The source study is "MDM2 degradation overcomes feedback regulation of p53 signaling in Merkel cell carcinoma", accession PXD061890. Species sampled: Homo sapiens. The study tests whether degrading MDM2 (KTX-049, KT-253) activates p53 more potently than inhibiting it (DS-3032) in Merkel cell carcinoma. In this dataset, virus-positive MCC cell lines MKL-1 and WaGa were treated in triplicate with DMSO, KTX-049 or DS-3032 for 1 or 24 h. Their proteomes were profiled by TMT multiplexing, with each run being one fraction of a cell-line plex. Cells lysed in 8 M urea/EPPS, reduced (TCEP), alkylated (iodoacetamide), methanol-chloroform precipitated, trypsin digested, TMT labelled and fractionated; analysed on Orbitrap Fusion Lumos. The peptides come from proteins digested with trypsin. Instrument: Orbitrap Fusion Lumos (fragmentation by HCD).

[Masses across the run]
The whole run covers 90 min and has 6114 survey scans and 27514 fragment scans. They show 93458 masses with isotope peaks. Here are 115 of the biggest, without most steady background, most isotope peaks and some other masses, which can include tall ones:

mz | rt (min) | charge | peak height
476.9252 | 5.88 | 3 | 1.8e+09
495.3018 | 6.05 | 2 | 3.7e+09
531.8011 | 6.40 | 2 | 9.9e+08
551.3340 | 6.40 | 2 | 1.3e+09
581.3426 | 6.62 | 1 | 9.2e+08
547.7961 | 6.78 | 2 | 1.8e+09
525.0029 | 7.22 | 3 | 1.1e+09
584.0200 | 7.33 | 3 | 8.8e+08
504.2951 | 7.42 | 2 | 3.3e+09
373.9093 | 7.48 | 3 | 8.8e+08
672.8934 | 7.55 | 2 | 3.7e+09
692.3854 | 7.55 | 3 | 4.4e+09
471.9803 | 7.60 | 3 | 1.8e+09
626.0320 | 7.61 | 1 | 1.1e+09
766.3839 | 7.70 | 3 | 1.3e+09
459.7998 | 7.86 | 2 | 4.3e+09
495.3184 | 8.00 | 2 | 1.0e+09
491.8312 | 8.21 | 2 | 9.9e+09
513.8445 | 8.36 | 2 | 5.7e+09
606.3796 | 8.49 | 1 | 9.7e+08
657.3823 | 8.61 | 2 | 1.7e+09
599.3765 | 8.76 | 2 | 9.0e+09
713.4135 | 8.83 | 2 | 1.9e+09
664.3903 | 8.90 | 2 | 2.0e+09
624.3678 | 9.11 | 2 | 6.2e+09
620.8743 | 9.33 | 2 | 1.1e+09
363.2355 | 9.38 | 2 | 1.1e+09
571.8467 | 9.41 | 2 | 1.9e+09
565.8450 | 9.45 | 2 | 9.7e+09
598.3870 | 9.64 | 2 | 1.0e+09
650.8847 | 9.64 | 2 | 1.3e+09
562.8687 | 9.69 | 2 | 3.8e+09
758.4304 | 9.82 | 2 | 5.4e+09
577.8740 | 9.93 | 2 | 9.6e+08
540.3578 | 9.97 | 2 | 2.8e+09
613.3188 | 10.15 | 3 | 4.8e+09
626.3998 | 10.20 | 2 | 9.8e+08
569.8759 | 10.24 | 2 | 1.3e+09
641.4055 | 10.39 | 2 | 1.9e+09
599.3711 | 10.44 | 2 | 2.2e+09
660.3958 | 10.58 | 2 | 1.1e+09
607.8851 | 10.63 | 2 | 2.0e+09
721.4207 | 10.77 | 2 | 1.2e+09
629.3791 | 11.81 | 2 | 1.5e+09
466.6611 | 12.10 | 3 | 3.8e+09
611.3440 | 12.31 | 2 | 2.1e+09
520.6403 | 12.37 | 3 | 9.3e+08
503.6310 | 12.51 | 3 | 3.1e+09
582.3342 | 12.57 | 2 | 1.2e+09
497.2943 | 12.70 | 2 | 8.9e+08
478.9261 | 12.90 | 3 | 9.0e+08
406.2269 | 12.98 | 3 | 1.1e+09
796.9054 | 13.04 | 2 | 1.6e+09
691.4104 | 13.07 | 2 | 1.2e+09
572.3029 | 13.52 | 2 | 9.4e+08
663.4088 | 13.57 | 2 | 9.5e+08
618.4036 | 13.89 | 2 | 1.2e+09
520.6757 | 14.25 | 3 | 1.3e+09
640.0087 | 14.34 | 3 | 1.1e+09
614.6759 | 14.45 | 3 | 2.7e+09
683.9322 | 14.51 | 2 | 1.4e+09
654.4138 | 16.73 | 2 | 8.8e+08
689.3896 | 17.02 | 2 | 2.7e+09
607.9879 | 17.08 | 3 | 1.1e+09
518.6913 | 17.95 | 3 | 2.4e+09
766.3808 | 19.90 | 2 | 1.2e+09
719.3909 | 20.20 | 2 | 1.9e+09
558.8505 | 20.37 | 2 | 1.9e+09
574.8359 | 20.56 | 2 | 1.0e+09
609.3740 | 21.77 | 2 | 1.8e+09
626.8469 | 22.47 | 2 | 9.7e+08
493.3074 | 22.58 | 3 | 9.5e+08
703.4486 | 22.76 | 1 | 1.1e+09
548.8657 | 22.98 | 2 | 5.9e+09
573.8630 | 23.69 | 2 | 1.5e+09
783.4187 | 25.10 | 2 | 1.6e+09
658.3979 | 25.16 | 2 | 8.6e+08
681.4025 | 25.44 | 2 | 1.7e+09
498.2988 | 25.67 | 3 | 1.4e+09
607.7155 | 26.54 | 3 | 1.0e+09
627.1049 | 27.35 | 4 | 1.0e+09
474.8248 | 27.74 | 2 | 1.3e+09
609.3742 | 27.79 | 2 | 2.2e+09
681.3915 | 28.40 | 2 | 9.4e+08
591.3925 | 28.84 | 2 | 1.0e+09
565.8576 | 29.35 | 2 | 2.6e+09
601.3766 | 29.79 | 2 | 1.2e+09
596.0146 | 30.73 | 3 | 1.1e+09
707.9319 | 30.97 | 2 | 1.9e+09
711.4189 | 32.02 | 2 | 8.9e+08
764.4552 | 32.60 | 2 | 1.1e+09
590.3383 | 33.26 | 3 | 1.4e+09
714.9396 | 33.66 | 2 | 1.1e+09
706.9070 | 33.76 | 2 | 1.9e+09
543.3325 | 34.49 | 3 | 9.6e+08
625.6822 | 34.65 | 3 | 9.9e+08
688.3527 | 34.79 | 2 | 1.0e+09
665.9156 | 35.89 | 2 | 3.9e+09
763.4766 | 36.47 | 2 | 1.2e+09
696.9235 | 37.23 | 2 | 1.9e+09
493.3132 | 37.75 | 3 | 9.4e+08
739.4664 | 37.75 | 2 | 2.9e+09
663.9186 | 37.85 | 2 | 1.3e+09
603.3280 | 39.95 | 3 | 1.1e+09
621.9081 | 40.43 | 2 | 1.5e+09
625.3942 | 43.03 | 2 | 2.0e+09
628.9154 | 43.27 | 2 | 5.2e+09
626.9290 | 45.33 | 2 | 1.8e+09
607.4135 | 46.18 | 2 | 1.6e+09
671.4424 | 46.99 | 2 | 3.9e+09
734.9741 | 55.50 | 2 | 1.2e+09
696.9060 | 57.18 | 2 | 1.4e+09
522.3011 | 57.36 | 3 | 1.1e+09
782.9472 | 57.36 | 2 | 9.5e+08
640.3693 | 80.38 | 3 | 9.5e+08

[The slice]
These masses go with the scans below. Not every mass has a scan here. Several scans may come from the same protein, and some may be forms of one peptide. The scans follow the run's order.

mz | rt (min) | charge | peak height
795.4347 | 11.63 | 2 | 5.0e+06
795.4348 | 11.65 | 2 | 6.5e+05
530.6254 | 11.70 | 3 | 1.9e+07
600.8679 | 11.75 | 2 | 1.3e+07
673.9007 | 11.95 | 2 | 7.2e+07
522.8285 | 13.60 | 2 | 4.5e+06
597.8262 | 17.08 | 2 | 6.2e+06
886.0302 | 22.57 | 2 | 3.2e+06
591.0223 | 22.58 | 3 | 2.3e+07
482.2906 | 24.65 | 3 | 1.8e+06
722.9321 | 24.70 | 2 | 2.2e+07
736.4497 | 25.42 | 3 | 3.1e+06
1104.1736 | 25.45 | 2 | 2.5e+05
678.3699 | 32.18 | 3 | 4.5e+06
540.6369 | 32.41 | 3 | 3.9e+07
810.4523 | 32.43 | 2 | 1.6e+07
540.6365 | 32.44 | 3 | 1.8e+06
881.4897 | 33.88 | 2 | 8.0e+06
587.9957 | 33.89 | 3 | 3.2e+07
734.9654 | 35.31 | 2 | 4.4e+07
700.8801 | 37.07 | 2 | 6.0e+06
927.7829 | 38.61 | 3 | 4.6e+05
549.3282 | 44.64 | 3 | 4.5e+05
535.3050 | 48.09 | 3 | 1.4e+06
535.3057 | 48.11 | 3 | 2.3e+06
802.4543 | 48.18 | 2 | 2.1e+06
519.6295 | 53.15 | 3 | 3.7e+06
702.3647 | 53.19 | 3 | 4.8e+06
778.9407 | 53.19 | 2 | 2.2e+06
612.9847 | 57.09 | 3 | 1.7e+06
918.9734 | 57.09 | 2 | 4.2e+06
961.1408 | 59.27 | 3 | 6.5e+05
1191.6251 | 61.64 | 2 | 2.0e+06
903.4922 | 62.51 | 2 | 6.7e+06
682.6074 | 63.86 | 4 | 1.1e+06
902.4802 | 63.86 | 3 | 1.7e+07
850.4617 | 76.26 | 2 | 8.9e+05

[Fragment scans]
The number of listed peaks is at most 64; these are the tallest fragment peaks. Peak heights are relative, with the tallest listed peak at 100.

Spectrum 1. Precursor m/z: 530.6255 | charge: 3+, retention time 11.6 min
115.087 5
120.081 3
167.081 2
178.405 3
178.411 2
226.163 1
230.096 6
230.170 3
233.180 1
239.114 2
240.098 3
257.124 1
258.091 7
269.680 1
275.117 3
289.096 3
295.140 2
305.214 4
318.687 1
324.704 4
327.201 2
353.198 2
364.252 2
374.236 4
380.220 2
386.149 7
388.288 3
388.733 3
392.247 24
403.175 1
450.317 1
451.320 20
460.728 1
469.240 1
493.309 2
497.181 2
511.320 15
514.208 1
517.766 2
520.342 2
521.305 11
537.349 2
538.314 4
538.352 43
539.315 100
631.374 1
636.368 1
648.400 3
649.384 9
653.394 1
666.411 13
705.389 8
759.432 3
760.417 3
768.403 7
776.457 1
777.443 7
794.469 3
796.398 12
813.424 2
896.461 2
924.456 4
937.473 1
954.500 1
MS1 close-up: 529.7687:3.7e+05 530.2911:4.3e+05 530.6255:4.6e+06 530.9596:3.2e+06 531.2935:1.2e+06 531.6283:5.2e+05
What each peak is: F immonium 120.08, y_1 2+ 226.16, int(PC[+57.0215]-CO) 230.10, int(QQ) 257.12, int(PC[+57.0215]) 258.09, y_2 2+ 269.68, int(C[+57.0215]Q) 289.10, intact tag 305.21, y_3-H2O 2+ 324.70, a_1 364.25, int(PC[+57.0215]Q) 386.15, y_4-H2O 2+ 388.73, b_1 392.25, y_1 451.32, y_5-NH3 2+ 469.24, a_2 511.32, int(PC[+57.0215]QQ) 514.21, y_6-NH3 2+ 517.77, y_2-H2O 520.34, b_2-H2O 521.31, y_2 538.35, b_2 539.32, b_3 636.37, y_3-H2O 648.40, y_3-NH3 649.38, y_3 666.41, a_4 768.40, y_4-H2O 776.46, y_4-NH3 777.44, y_4 794.47, b_4 796.40, a_5 896.46, b_5 924.46, y_5-NH3 937.47, y_5 954.50
Shortlist: {"[+304.2071]-SFPC[+57.0215]QQSK[+304.2071]": 0.99}

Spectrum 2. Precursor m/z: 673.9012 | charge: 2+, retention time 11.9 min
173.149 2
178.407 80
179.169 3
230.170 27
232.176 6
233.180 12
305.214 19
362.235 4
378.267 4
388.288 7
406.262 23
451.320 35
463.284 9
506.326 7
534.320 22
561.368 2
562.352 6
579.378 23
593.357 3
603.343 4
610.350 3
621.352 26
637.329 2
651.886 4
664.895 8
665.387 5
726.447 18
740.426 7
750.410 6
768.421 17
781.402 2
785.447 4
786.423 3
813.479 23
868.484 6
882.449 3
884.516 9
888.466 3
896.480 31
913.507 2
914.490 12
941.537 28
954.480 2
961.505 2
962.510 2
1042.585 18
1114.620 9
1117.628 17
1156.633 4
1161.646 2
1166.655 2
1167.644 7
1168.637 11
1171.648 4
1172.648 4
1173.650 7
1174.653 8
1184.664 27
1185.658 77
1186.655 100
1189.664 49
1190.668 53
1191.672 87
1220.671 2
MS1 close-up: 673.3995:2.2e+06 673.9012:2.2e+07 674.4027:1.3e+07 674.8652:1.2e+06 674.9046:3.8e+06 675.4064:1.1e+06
What each peak is: intact tag 305.21, a_1 378.27, b_1 406.26, y_1 451.32, b_2 463.28, a_3 506.33, b_3 534.32, y_2-H2O 561.37, y_2-NH3 562.35, y_2 579.38, a_4 593.36, b_4-H2O 603.34, b_4 621.35, p-H2O 2+ 664.90, p-NH3 2+ 665.39, y_3 726.45, a_5 740.43, b_5-H2O 750.41, b_5 768.42, y_4 813.48, a_6 868.48, y_5 884.52, b_6 896.48, y_6 941.54
Shortlist: {"[+304.2071]-TGASFQK[+304.2071]": 0.99}

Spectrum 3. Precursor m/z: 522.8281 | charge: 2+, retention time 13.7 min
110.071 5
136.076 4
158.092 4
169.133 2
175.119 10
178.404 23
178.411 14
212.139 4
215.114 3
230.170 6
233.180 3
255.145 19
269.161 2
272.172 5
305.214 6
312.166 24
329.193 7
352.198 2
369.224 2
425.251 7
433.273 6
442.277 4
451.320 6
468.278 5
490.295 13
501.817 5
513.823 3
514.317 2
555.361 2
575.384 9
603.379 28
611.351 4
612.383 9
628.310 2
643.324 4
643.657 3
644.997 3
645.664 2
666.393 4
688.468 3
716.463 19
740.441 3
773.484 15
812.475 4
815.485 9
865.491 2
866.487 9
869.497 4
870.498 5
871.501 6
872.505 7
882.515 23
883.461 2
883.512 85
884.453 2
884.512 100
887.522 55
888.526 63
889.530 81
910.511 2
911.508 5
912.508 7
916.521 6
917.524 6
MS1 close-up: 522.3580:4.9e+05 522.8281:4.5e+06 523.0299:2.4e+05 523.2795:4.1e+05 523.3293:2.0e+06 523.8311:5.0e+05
What each peak is: y_1-NH3 158.09, y_1 175.12, y_2-NH3 255.15, y_2 272.17, intact tag 305.21, y_3-NH3 312.17, y_3 329.19, y_4-NH3 425.25, b_1 433.27, y_4 442.28, b_2 490.30, p-H2O 2+ 513.82, p-NH3 2+ 514.32, y_5 555.36, a_3 575.38, b_3 603.38, y_6 612.38, a_4 688.47, b_4 716.46, b_5 773.48
Shortlist: {"[+304.2071]-QGLLGPR": 0.99}

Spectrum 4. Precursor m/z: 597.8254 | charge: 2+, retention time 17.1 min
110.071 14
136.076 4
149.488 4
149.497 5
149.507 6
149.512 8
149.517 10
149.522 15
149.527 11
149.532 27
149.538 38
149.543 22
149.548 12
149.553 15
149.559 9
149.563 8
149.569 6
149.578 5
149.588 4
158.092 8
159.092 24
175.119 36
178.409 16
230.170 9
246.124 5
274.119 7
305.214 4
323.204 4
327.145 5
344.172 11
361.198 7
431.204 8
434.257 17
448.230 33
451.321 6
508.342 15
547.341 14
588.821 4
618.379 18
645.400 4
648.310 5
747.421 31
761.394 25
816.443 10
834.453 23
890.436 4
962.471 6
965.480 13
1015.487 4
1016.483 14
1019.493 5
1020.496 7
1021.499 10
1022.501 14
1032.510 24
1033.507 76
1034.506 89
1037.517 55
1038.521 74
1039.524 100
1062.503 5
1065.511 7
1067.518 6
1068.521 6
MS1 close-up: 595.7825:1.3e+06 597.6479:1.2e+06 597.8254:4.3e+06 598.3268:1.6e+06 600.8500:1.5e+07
What each peak is: y_1-NH3 158.09, W immonium 159.09, y_1 175.12, intact tag 305.21, y_2-NH3 344.17, y_2 361.20, y_3-NH3 431.20, b_1 434.26, y_3 448.23, b_2 547.34, p-H2O 2+ 588.82, b_3 618.38, y_5 648.31, b_4 747.42, y_6 761.39, b_5-H2O 816.44, b_5 834.45
Shortlist: {"[+304.2071]-ELAESWR": 0.99}

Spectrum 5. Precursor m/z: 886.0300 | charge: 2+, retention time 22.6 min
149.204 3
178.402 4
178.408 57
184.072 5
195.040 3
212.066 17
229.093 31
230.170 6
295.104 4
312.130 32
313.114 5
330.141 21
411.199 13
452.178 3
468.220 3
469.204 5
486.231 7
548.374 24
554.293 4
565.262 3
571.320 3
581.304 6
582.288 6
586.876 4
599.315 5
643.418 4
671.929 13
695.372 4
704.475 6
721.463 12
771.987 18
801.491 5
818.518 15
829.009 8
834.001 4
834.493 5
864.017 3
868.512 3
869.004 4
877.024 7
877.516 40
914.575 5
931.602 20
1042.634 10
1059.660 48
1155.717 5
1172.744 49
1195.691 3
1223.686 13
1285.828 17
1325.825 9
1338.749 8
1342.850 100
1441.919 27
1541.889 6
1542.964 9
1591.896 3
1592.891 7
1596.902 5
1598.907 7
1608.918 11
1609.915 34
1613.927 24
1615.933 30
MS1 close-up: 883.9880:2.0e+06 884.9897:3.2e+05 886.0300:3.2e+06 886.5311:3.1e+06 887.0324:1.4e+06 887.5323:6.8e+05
What each peak is: b_2-NH3 212.07, b_2 229.09, b_3-H2O 312.13, b_3-NH3 313.11, b_3 330.14, b_4-H2O 411.20, b_5-H2O 468.22, b_5-NH3 469.20, b_5 486.23, y_2 548.37, a_6 571.32, b_6-H2O 581.30, b_6-NH3 582.29, y_7 2+ 586.88, b_6 599.32, y_8 2+ 643.42, y_9 2+ 671.93, b_7-NH3 695.37, y_3 704.48, y_10 2+ 721.46, y_11 2+ 771.99, y_4-NH3 801.49, y_4 818.52, y_12 2+ 829.01, p-H2O 2+ 877.02, p-NH3 2+ 877.52, y_5-NH3 914.58, y_5 931.60, y_6-NH3 1042.63, y_6 1059.66, y_7-NH3 1155.72, y_7 1172.74, a_11 1195.69, b_11 1223.69, y_8 1285.83, y_9-NH3 1325.83, y_9 1342.85, y_10 1441.92, y_11 1542.96
Shortlist: {"NNTVGLIQLNRPK[+304.2071]": 0.99}

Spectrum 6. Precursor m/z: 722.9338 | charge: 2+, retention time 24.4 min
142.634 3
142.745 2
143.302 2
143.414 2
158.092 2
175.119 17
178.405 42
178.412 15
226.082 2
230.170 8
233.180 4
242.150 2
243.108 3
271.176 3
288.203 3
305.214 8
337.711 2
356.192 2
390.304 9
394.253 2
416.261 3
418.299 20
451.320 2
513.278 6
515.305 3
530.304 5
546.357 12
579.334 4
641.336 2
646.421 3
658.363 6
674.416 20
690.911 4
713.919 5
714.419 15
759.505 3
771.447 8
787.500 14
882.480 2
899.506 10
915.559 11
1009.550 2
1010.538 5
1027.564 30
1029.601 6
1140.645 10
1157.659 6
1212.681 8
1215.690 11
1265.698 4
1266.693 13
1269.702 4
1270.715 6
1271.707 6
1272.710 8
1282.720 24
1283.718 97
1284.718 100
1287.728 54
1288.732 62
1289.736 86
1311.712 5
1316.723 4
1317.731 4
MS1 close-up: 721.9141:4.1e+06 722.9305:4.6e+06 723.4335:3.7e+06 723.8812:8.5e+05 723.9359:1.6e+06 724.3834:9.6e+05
What each peak is: y_1-NH3 158.09, y_1 175.12, y_2-NH3 271.18, y_2 288.20, intact tag 305.21, int(LQN) 356.19, a_1 390.30, y_3 416.26, b_1 418.30, y_4-NH3 513.28, y_4 530.30, b_2 546.36, y_5-NH3 641.34, a_3 646.42, y_5 658.36, b_3 674.42, p-H2O 2+ 713.92, p-NH3 2+ 714.42, a_4 759.51, y_6 771.45, b_4 787.50, y_7-NH3 882.48, y_7 899.51, b_5 915.56, y_8-NH3 1010.54, y_8 1027.56, b_6 1029.60, b_7 1157.66
Shortlist: {"[+304.2071]-LQQLQNQIR": 0.99}

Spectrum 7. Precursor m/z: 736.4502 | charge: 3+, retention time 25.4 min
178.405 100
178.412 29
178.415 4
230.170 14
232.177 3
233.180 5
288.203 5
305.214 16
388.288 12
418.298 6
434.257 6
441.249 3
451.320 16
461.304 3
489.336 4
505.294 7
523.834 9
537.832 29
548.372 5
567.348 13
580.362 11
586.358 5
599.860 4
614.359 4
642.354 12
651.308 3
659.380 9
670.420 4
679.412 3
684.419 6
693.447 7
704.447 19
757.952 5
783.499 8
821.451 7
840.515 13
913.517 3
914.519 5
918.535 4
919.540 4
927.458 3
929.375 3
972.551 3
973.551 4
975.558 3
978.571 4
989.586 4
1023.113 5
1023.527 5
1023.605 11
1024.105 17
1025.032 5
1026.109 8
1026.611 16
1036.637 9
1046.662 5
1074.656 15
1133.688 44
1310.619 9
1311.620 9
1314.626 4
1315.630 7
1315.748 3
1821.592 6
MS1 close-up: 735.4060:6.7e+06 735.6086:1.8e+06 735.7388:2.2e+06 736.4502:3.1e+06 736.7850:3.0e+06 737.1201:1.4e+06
What each peak is: intact tag 305.21, b_1 434.26, int(PPVF) 441.25, y_1 451.32, b_2 505.29, b_4 2+ 537.83, y_7 2+ 567.35, y_2 580.36, b_5 2+ 586.36, a_3 614.36, b_3 642.35, b_7 2+ 684.42, y_3 693.45, b_8 2+ 757.95, y_8 2+ 783.50, y_4 840.52, y_6 1036.64, a_4 1046.66, b_4 1074.66, y_7 1133.69
Shortlist: {"[+304.2071]-EAHK[+304.2071]PPVFIEK[+304.2071]": 0.99}

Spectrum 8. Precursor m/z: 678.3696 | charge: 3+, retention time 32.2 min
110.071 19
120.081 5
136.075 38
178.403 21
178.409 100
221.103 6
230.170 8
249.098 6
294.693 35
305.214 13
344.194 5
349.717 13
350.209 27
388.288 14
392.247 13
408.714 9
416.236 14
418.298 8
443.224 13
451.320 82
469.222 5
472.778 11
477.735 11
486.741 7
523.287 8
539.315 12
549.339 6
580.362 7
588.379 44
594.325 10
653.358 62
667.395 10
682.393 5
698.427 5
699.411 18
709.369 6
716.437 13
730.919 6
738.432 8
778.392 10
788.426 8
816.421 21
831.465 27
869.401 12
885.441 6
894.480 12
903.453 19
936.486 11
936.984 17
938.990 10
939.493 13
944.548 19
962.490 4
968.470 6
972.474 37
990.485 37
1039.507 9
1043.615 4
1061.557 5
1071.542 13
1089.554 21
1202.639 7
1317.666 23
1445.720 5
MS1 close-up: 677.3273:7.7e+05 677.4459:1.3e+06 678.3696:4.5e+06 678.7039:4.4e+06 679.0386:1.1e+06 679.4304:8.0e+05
What each peak is: H immonium 110.07, F immonium 120.08, Y immonium 136.08, y_2 2+ 294.69, intact tag 305.21, y_3-NH3 2+ 350.21, b_1 392.25, y_4 2+ 416.24, y_1 451.32, y_5 2+ 472.78, b_2 539.32, y_2 588.38, b_3 653.36, y_3-H2O 698.43, y_3-NH3 699.41, y_3 716.44, a_4 788.43, b_4 816.42, y_4 831.47, b_5-H2O 885.44, b_5 903.45, y_5 944.55, a_6 962.49, b_6-H2O 972.47, b_6 990.49, y_6 1043.62, a_7 1061.56, b_7-H2O 1071.54, b_7 1089.55, b_8 1202.64, b_9 1317.67, b_10 1445.72
Shortlist: {"[+304.2071]-SFNYSSVLDQHK[+304.2071]": 0.99}

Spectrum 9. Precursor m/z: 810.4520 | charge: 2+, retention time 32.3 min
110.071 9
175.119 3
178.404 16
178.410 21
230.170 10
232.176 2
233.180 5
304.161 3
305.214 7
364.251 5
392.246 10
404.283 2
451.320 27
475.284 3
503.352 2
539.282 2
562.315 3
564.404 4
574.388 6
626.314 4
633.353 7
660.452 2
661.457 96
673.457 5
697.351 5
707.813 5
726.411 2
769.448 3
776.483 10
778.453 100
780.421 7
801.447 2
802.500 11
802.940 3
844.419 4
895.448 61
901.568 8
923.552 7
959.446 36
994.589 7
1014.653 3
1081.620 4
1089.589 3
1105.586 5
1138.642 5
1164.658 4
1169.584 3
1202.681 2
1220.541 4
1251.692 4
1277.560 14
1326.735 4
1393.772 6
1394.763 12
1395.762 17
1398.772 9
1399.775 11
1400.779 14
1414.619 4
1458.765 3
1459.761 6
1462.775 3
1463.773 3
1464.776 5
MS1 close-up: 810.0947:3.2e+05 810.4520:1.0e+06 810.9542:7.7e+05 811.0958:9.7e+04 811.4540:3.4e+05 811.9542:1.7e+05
What each peak is: intact tag 305.21, a_1 364.25, b_1 392.25, y_1 451.32, b_2-CH4SO 475.28, b_2 539.28, b_3-CH4SO 562.32, y_2 564.40, b_3 626.31, b_4-CH4SO 633.35, y_3 661.46, b_4 697.35, y_4 776.48, p-CH4SO 2+ 778.45, b_5-CH4SO 780.42, p-H2O 2+ 801.45, b_5 844.42, b_6-CH4SO 895.45, y_5 923.55, b_6 959.45, y_6 994.59, y_7 1081.62, b_8-CH4SO 1105.59, y_8-CH4SO 1164.66, b_8 1169.58
Shortlist: {"[+304.2071]-SM[+15.9949]SAFDPLK[+304.2071]": 0.99}

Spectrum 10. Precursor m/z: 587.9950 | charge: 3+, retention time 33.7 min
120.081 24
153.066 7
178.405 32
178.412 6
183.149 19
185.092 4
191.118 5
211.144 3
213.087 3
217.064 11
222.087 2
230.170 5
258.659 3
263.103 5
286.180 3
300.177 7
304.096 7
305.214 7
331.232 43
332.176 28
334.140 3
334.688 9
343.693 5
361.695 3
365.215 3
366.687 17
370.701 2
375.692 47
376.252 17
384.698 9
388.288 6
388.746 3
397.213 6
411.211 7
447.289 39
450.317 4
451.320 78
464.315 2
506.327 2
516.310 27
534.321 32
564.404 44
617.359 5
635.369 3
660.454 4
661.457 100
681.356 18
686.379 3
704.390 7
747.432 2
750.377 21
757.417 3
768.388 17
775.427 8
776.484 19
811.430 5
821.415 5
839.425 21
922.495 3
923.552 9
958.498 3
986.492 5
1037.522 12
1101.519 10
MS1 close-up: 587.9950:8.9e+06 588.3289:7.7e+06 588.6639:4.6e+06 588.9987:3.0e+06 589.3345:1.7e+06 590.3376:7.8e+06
Relative to scan 9, the neutral mass is about 142.07 Da heavier. Shared peaks include scan 9's y_1, y_2, y_3, y_4 and y_5. Shifted by that mass: scan 9's b_1 to 534.32 (b_3 here), b_2 to 681.36 (b_4 here), b_3 to 768.39 (b_5 here), b_4 to 839.43 (b_6 here), b_5 to 986.49 (b_7 here).
What each peak is: F immonium 120.08, int(PL-CO) 183.15, int(DP-CO) 185.09, int(PL) 211.14, int(DP) 213.09, int(FD) 263.10, intact tag 305.21, y_3 2+ 331.23, int(AFD) 334.14, b_1 376.25, y_4 2+ 388.75, b_2 447.29, y_1 451.32, a_3 506.33, b_3-H2O 516.31, b_3 534.32, y_2 564.40, b_4-CH4SO 617.36, y_3 661.46, b_4 681.36, b_5-CH4SO 704.39, b_5-H2O 750.38, b_5 768.39, b_6-CH4SO 775.43, y_4 776.48, a_6 811.43, b_6-H2O 821.42, b_6 839.43, b_7-CH4SO 922.50, y_5 923.55, a_7 958.50, b_7 986.49, b_8-CH4SO 1037.52, b_8 1101.52
Shortlist: {"[+304.2071]-AASM[+15.9949]SAFDPLK[+304.2071]": 0.99}

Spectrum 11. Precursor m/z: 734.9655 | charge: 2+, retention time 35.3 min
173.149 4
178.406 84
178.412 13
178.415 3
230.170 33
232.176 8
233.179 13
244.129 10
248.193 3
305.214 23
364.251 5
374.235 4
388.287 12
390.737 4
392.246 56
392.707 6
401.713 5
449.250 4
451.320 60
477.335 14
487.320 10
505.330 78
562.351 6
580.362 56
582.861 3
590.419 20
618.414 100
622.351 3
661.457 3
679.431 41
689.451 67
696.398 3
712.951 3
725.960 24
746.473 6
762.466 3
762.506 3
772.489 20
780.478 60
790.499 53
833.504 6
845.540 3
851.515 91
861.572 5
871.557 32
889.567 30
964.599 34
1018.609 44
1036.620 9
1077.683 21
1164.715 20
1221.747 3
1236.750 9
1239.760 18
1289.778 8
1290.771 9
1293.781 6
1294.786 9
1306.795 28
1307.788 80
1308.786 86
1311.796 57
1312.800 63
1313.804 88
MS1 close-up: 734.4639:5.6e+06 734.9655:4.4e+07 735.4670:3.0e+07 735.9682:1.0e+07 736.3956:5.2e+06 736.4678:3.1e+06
What each peak is: intact tag 305.21, a_1 364.25, b_1 392.25, y_1 451.32, a_2 477.34, b_2-H2O 487.32, b_2 505.33, y_2-H2O 562.35, y_2 580.36, a_3 590.42, b_3 618.41, a_4 661.46, y_3 679.43, b_4 689.45, p-H2O 2+ 725.96, y_4-H2O 762.47, a_5 762.51, b_5-H2O 772.49, y_4 780.48, b_5 790.50, y_5-H2O 833.50, y_5 851.52, a_6 861.57, b_6-H2O 871.56, b_6 889.57, y_6 964.60, b_7 1018.61, y_7 1077.68
Shortlist: {"[+304.2071]-SLIATVEK[+304.2071]": 0.99}

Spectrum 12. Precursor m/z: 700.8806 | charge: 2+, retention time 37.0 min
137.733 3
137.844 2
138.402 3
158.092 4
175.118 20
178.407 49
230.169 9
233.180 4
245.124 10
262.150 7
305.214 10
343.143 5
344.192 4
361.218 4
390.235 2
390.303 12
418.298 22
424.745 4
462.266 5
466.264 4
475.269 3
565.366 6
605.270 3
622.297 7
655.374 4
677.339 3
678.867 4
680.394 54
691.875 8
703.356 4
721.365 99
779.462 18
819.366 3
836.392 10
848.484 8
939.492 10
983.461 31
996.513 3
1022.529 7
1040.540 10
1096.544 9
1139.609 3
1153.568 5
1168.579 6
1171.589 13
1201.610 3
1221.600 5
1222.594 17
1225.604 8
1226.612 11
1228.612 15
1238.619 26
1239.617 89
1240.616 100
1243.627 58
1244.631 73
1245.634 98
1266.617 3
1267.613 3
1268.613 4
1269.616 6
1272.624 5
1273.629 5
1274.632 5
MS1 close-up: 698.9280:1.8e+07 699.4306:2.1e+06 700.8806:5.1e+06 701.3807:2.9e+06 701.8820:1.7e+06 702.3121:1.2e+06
What each peak is: y_1-NH3 158.09, y_1 175.12, y_2-NH3 245.12, y_2 262.15, intact tag 305.21, y_3-NH3 344.19, y_3 361.22, a_1 390.30, b_1 418.30, y_4 462.27, b_2 565.37, y_5-NH3 605.27, y_5 622.30, b_3 680.39, p-H2O 2+ 691.88, y_6-H2O 703.36, y_6 721.37, b_4 779.46, y_7-NH3 819.37, y_7 836.39, b_5 939.49, y_8 983.46, b_6-H2O 1022.53, b_6 1040.54, b_7 1139.61
Shortlist: {"[+304.2071]-LFDVC[+57.0215]TVSR": 0.99}

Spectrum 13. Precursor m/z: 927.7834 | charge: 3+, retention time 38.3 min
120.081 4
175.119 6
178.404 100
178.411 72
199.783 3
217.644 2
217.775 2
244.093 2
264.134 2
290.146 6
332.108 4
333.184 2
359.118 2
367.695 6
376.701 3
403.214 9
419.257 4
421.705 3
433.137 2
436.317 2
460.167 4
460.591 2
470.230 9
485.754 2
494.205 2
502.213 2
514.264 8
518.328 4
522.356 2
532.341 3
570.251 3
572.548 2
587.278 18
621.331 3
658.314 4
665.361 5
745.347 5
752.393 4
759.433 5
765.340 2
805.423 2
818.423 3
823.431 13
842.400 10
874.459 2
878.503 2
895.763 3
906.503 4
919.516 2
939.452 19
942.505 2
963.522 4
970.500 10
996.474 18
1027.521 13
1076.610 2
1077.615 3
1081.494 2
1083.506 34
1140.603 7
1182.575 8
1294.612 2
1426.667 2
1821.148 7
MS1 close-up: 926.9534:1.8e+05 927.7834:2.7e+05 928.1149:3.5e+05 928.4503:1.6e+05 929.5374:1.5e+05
What each peak is: F immonium 120.08, y_1 175.12, int(DQ) 244.09, y_2 290.15, int(TDD) 332.11, int(DDQ) 359.12, b_1 419.26, y_8 2+ 421.71, int(TDDQ) 460.17, y_9 2+ 470.23, b_2 518.33, y_5-NH3 570.25, y_5 587.28, y_6 658.31, b_3 665.36, y_7 745.35, b_4 752.39, b_5-CH4SO 759.43, b_5-H2O 805.42, b_5 823.43, y_8 842.40, b_6-CH4SO 906.50, y_9 939.45, a_6 942.51, b_7-CH4SO 963.52, b_6 970.50, y_10 996.47, b_7 1027.52, b_8-CH4SO 1076.61, b_8-CH4SO isotope 1077.62, y_11 1083.51, b_8 1140.60, y_12 1182.58
Shortlist: {"[+304.2071]-NVM[+15.9949]SAFGLTDDQVSGPPSAPAEDR": 0.99}

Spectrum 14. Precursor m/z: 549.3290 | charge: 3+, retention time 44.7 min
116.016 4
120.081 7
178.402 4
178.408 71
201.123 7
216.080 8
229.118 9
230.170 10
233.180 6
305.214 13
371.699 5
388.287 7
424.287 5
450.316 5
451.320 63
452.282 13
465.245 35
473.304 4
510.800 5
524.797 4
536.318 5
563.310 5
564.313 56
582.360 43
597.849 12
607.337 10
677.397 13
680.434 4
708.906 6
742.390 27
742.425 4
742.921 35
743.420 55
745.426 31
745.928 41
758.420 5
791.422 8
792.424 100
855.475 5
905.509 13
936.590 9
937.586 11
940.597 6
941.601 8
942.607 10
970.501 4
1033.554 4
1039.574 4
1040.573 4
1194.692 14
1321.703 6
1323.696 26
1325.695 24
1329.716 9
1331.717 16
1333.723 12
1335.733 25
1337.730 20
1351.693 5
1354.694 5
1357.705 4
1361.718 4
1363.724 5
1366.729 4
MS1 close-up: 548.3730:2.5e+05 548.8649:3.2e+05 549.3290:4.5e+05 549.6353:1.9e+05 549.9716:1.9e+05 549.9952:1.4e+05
What each peak is: no ion series assigned
Shortlist: no confident match
Part of the spectrum fits: [+304.2071]-C[+57.0215]VIDIC[+57.0215]MK[+304.2071] (3+, m/z 549.64): y_1 451.32, b_2 564.31, y_2 582.36, b_3 677.40, y_3 742.39, b_4 792.42, y_4 855.48, b_5 905.51, y_5 970.50

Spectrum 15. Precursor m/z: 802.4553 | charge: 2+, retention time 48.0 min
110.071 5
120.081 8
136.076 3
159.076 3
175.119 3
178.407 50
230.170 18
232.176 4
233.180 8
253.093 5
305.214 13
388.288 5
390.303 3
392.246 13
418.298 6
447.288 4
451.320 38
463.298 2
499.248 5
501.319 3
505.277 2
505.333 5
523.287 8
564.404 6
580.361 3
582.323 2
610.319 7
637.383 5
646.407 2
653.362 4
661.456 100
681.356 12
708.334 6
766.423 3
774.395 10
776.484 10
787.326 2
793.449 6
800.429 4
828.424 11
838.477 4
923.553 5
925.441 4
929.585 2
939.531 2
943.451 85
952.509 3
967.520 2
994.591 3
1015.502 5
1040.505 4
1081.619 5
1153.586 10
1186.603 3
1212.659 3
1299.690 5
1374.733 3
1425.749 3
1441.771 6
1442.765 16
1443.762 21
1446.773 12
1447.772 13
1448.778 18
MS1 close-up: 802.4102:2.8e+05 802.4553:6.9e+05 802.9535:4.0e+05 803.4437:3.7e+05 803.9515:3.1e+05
Relative to scan 9, this peptide measures about 15.99 Da lighter. Shared peaks include that scan's b_1, y_1, y_2, y_3, y_4, y_5, y_6 and y_7. Moved by the same mass: scan 9's b_2 to 523.29, b_3 to 610.32, b_4 to 681.36, b_5 to 828.42, b_6 to 943.45.
What each peak is: F immonium 120.08, int(SA) 159.08, intact tag 305.21, b_1 392.25, y_1 451.32, b_2-H2O 505.28, b_2 523.29, y_2 564.40, a_3 582.32, b_3 610.32, a_4 653.36, y_3 661.46, b_4 681.36, y_4 776.48, p-H2O 2+ 793.45, a_5 800.43, b_5 828.42, y_5 923.55, b_6-H2O 925.44, b_6 943.45, y_6 994.59, b_7 1040.51, y_7 1081.62, b_8 1153.59, y_8 1212.66
Shortlist: {"[+304.2071]-SMSAFDPLK[+304.2071]": 0.99}

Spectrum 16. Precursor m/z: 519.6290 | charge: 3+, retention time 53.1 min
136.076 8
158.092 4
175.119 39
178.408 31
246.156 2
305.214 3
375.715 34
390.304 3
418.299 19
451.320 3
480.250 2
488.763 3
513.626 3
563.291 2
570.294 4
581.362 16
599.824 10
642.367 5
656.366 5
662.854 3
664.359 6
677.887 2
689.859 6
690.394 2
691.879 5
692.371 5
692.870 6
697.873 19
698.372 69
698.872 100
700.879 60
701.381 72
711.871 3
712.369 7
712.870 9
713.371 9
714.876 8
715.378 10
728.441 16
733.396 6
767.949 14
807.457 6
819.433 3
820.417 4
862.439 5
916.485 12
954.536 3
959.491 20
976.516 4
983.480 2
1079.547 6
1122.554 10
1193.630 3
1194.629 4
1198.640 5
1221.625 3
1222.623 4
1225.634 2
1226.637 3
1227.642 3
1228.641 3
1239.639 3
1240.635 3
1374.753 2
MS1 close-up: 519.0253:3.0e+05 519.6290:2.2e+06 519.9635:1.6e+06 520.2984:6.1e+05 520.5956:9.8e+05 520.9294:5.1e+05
What each peak is: Y immonium 136.08, y_1-NH3 158.09, y_1 175.12, y_2 246.16, intact tag 305.21, a_1 390.30, b_1 418.30, y_9-NH3 2+ 480.25, y_9 2+ 488.76, p-H2O 3+ 513.63, y_10 2+ 570.29, b_2 581.36, y_7 728.44, y_8-NH3 862.44, y_9-NH3 959.49, y_9 976.52, y_10-NH3 1122.55, b_8 1198.64
Shortlist: {"[+304.2071]-LYPEGLAQLAR with a sodium ion in place of a proton (+21.982 Da); the site is not settled": 0.90}

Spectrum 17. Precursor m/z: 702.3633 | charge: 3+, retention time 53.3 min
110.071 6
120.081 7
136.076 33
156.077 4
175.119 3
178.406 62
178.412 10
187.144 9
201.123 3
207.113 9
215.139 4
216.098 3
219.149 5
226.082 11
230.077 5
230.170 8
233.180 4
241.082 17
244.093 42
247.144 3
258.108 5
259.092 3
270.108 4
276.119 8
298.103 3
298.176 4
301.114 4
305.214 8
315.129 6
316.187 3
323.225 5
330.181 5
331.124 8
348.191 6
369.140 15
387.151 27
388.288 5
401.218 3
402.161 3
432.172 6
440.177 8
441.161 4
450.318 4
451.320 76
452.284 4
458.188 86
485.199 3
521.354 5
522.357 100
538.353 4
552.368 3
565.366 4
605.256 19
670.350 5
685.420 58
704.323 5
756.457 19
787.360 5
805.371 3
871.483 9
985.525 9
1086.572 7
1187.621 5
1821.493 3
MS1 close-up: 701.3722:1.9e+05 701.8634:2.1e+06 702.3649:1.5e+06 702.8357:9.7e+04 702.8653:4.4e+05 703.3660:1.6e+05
What each peak is: F immonium 120.08, Y immonium 136.08, int(TL-CO) 187.14, int(VT) 201.12, int(TL) 215.14, int(TN) 216.10, int(FV-CO) 219.15, int(ND) 230.08, b_2-H2O 241.08, int(DQ) 244.09, int(FV) 247.14, b_2 259.09, int(TLT-H2O) 298.18, int(NDA) 301.11, intact tag 305.21, int(DQA) 315.13, int(TLT) 316.19, int(FVT-H2O) 330.18, int(TND) 331.12, int(FVT) 348.19, b_3-H2O 369.14, b_3 387.15, int(TNDA) 402.16, int(TTND) 432.17, b_4-H2O 440.18, b_4-NH3 441.16, y_1 451.32, b_4 458.19, y_2 522.36, b_5 605.26, y_3 685.42, b_6 704.32, y_4 756.46, b_7-H2O 787.36, b_7 805.37, y_5 871.48, y_6 985.53, y_7 1086.57, y_8 1187.62
Shortlist: {"[+42.0106]-TDQAFVTLTTNDAYAK[+304.2071]": 0.99}

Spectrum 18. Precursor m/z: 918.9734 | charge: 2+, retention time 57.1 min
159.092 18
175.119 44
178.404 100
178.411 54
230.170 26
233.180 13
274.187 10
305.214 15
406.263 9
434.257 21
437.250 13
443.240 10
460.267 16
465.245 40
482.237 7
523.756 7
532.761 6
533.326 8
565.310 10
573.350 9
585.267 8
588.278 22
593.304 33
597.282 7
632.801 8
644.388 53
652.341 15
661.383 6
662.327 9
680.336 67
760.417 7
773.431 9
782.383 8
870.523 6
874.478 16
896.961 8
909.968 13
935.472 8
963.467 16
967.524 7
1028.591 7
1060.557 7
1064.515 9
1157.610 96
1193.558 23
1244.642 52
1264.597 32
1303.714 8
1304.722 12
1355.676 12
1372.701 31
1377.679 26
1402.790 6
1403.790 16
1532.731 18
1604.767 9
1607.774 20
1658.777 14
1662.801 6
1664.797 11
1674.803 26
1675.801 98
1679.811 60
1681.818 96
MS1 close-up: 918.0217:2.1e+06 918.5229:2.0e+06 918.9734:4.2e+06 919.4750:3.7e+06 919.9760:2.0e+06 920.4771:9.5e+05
What each peak is: W immonium 159.09, y_1 175.12, y_2 274.19, intact tag 305.21, a_1 437.25, y_3-NH3 443.24, y_3 460.27, b_1 465.25, a_2 565.31, y_4 573.35, int(PWTEA) 585.27, b_2 593.30, y_5 644.39, a_3 652.34, b_3-H2O 662.33, b_3 680.34, y_6 773.43, y_7 874.48, p-H2O 2+ 909.97, a_5 935.47, b_5 963.47, y_8 1060.56, b_6 1064.52, y_9 1157.61, b_7 1193.56, y_10 1244.64, b_8 1264.60, y_11-NH3 1355.68, y_11 1372.70, b_9 1377.68
Shortlist: {"[+304.2071]-C[+57.0215]QSPWTEALWVR": 0.99}

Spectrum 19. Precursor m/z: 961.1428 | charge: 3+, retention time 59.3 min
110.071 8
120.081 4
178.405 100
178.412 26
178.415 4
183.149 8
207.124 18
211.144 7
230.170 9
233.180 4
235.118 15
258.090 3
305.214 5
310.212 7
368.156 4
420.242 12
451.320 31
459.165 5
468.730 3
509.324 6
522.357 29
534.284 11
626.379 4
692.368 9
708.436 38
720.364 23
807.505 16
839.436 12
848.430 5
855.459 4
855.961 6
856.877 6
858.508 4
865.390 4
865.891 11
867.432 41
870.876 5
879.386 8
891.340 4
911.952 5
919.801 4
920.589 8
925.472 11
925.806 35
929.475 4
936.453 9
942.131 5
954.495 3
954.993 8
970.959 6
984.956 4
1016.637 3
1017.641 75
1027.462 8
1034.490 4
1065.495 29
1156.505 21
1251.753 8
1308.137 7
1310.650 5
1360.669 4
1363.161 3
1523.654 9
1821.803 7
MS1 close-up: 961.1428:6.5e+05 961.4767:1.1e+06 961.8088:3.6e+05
What each peak is: no ion series assigned
Shortlist: unassigned

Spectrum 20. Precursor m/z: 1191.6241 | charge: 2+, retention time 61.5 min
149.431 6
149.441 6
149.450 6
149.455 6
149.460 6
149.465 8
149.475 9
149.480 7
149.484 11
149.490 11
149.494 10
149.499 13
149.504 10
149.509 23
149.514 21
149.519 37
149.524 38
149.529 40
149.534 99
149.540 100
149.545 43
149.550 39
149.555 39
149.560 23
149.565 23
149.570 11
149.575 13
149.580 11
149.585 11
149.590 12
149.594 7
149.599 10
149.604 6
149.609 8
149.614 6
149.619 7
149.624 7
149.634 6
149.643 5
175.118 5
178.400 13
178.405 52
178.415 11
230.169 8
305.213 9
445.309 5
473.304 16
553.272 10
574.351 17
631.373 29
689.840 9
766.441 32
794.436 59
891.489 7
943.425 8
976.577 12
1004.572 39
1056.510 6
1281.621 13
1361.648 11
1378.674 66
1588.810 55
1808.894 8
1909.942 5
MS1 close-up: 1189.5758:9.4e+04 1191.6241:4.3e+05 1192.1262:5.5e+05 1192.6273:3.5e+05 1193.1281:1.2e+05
What each peak is: y_1 175.12, intact tag 305.21, a_2 445.31, b_2 473.30, y_4 553.27, b_3 574.35, b_4 631.37, y_11 2+ 689.84, a_5 766.44, b_5 794.44, b_6 891.49, y_7 943.43, a_7 976.58, b_7 1004.57, y_8 1056.51, y_10 1281.62, y_11-NH3 1361.65, y_11 1378.67, y_13 1588.81, y_15 1808.89, y_16 1909.94
Shortlist: {"[+304.2071]-PATGYPLPPQIFNESQYR": 0.99}

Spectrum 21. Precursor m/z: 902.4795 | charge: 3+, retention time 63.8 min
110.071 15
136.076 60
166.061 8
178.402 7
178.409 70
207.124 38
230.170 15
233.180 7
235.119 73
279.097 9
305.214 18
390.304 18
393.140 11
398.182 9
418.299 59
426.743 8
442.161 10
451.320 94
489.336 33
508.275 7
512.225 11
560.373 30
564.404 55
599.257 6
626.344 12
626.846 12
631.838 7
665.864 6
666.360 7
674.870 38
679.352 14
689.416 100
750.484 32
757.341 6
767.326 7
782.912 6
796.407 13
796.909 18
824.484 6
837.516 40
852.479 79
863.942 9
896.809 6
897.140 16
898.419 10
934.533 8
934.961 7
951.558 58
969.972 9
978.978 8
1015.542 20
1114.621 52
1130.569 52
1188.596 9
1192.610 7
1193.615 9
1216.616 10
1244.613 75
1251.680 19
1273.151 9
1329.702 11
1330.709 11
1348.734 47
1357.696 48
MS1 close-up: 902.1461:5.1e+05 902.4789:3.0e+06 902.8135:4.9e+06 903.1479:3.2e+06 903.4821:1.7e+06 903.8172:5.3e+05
What each peak is: H immonium 110.07, Y immonium 136.08, int(PH-CO) 207.12, int(PH) 235.12, int(YD) 279.10, intact tag 305.21, a_1 390.30, int(YDN) 393.14, int(PHY) 398.18, b_1 418.30, int(YYD) 442.16, y_1 451.32, b_2 489.34, int(PHYN) 512.23, b_3 560.37, y_2 564.40, int(PHYNS) 599.26, y_7 2+ 626.34, y_7 2+ isotope 626.85, y_8-H2O 2+ 665.86, y_8-NH3 2+ 666.36, y_8 2+ 674.87, b_4 689.42, y_3 750.48, b_11 2+ 796.41, b_11 2+ isotope 796.91, a_5 824.48, y_4 837.52, b_5 852.48, p-NH3 3+ 896.81, p-NH3 3+ isotope 897.14, y_5-NH3 934.53, b_13 2+ 934.96, y_5 951.56, b_14-NH3 2+ 969.97, b_6 1015.54, y_6 1114.62, b_7 1130.57, a_8 1216.62, b_8 1244.61, y_7 1251.68, a_9 1329.70, a_9 isotope 1330.71, y_8 1348.73, b_9 1357.70
Shortlist: {"[+304.2071]-IAAEYYDNLPHYNSWIK[+304.2071]": 0.99}

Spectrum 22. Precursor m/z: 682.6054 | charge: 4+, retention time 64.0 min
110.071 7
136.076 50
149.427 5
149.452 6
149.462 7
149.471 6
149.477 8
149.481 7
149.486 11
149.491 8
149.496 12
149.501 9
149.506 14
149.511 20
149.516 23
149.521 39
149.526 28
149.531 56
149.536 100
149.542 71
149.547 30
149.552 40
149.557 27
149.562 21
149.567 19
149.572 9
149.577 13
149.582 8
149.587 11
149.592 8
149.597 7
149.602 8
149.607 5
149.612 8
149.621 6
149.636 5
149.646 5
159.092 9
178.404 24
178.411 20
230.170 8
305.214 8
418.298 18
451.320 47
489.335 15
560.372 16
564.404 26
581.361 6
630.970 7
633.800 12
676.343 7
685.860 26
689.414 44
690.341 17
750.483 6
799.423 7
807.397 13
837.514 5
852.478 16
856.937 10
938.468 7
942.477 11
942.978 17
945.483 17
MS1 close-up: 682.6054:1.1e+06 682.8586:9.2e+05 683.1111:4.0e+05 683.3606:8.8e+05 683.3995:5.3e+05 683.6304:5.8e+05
What each peak is: no ion series assigned
Shortlist: unidentified

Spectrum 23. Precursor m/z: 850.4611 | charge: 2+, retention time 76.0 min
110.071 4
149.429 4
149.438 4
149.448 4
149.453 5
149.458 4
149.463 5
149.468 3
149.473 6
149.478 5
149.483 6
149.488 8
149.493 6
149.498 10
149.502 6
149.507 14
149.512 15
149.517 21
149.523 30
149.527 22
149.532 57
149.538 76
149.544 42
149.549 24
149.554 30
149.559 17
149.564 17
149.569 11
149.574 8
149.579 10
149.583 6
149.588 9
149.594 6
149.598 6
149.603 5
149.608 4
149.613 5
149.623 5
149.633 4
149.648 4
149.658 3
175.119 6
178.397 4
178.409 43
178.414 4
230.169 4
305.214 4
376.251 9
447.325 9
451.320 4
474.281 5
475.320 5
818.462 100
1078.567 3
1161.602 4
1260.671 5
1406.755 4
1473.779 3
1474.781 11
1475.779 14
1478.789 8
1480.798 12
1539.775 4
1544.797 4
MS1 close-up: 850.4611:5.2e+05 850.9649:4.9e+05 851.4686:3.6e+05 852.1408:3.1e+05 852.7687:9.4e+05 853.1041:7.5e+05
What each peak is: y_1 175.12, intact tag 305.21, b_1 376.25, a_2 447.33, y_3 474.28, b_2 475.32, p-CH4SO 2+ 818.46, y_8 1078.57, y_9-CH4SO 1161.60, y_10-CH4SO 1260.67
Shortlist: {"[+304.2071]-AVM[+15.9949]QVFTEWLR": 0.90}

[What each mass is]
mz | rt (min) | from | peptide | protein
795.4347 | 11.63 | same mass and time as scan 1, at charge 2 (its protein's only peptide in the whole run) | [+304.2071]-SFPC[+57.0215]QQSK[+304.2071] | HK1 (rests on one peptide)
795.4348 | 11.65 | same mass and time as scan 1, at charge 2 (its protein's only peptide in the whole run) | [+304.2071]-SFPC[+57.0215]QQSK[+304.2071] | HK1 (rests on one peptide)
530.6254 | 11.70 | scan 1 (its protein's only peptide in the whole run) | [+304.2071]-SFPC[+57.0215]QQSK[+304.2071] | HK1 (rests on one peptide)
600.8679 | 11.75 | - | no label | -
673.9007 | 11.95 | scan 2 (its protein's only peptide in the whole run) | [+304.2071]-TGASFQK[+304.2071] | SCAMP3 (rests on one peptide)
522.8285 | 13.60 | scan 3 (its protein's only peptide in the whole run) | [+304.2071]-QGLLGPR | KMT5C (rests on one peptide)
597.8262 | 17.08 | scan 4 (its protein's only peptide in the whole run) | [+304.2071]-ELAESWR | SYNE3 (rests on one peptide)
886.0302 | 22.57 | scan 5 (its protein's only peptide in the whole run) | NNTVGLIQLNRPK[+304.2071] | ECHS1 (rests on one peptide)
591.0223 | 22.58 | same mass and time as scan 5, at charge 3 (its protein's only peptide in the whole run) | NNTVGLIQLNRPK[+304.2071] | ECHS1 (rests on one peptide)
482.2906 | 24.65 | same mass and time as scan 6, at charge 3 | [+304.2071]-LQQLQNQIR | PALLD
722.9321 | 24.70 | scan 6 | [+304.2071]-LQQLQNQIR | PALLD
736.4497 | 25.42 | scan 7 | [+304.2071]-EAHK[+304.2071]PPVFIEK[+304.2071] | PALLD
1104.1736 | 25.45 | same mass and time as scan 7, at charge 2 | [+304.2071]-EAHK[+304.2071]PPVFIEK[+304.2071] | PALLD
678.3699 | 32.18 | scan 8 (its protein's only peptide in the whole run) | [+304.2071]-SFNYSSVLDQHK[+304.2071] | ZFP62 (rests on one peptide)
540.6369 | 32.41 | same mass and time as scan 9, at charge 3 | [+304.2071]-SM[+15.9949]SAFDPLK[+304.2071] | TFG
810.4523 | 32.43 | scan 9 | [+304.2071]-SM[+15.9949]SAFDPLK[+304.2071] | TFG
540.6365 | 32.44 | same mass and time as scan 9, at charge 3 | [+304.2071]-SM[+15.9949]SAFDPLK[+304.2071] | TFG
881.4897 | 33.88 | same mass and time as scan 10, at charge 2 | [+304.2071]-AASM[+15.9949]SAFDPLK[+304.2071] | TFG
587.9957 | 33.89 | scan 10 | [+304.2071]-AASM[+15.9949]SAFDPLK[+304.2071] | TFG
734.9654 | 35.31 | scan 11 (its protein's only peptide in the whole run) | [+304.2071]-SLIATVEK[+304.2071] | CUL4B (rests on one peptide)
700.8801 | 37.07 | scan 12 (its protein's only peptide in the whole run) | [+304.2071]-LFDVC[+57.0215]TVSR | CDK6 (rests on one peptide)
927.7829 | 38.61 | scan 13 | [+304.2071]-NVM[+15.9949]SAFGLTDDQVSGPPSAPAEDR | TFG
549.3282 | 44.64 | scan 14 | no label | -
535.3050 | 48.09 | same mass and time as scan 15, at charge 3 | [+304.2071]-SMSAFDPLK[+304.2071] | TFG
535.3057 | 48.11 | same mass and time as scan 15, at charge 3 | [+304.2071]-SMSAFDPLK[+304.2071] | TFG
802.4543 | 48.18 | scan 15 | [+304.2071]-SMSAFDPLK[+304.2071] | TFG
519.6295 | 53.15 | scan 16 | [+304.2071]-LYPEGLAQLAR, carrying a sodium ion in place of a proton (+21.982 Da) at an undetermined site | ATP6V0D1
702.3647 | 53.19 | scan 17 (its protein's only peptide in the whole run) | [+42.0106]-TDQAFVTLTTNDAYAK[+304.2071] | GYG1 (rests on one peptide)
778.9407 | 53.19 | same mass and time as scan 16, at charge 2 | [+304.2071]-LYPEGLAQLAR with a sodium ion in place of a proton (+21.982 Da); the site is not settled | ATP6V0D1
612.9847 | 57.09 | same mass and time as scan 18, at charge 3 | [+304.2071]-C[+57.0215]QSPWTEALWVR | BRAT1
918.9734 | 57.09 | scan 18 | [+304.2071]-C[+57.0215]QSPWTEALWVR | BRAT1
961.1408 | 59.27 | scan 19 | no label | -
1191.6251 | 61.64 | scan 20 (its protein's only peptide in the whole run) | [+304.2071]-PATGYPLPPQIFNESQYR | SH3BGRL (rests on one peptide)
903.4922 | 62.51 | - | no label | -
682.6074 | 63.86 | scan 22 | no label | -
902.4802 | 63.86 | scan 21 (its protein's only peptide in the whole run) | [+304.2071]-IAAEYYDNLPHYNSWIK[+304.2071] | DEGS1 (rests on one peptide)
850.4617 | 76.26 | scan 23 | [+304.2071]-AVM[+15.9949]QVFTEWLR | BRAT1

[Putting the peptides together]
- Scans 6 and 7: 2 peptides of Palladin (PALLD, Q8WX93). These scans cover residues 660-668 and 1229-1239 of its 1383 residues.
- Scans 9, 10, 13 and 15: 3 peptides of Protein TFG (TFG, Q92734). These scans cover residues 162-172 and 180-203 of its 400 residues.
- Scans 18 and 23: 2 peptides of Integrator complex assembly factor BRAT1 (BRAT1, Q6PJG6). These scans cover residues 228-239 and 611-621 of its 821 residues.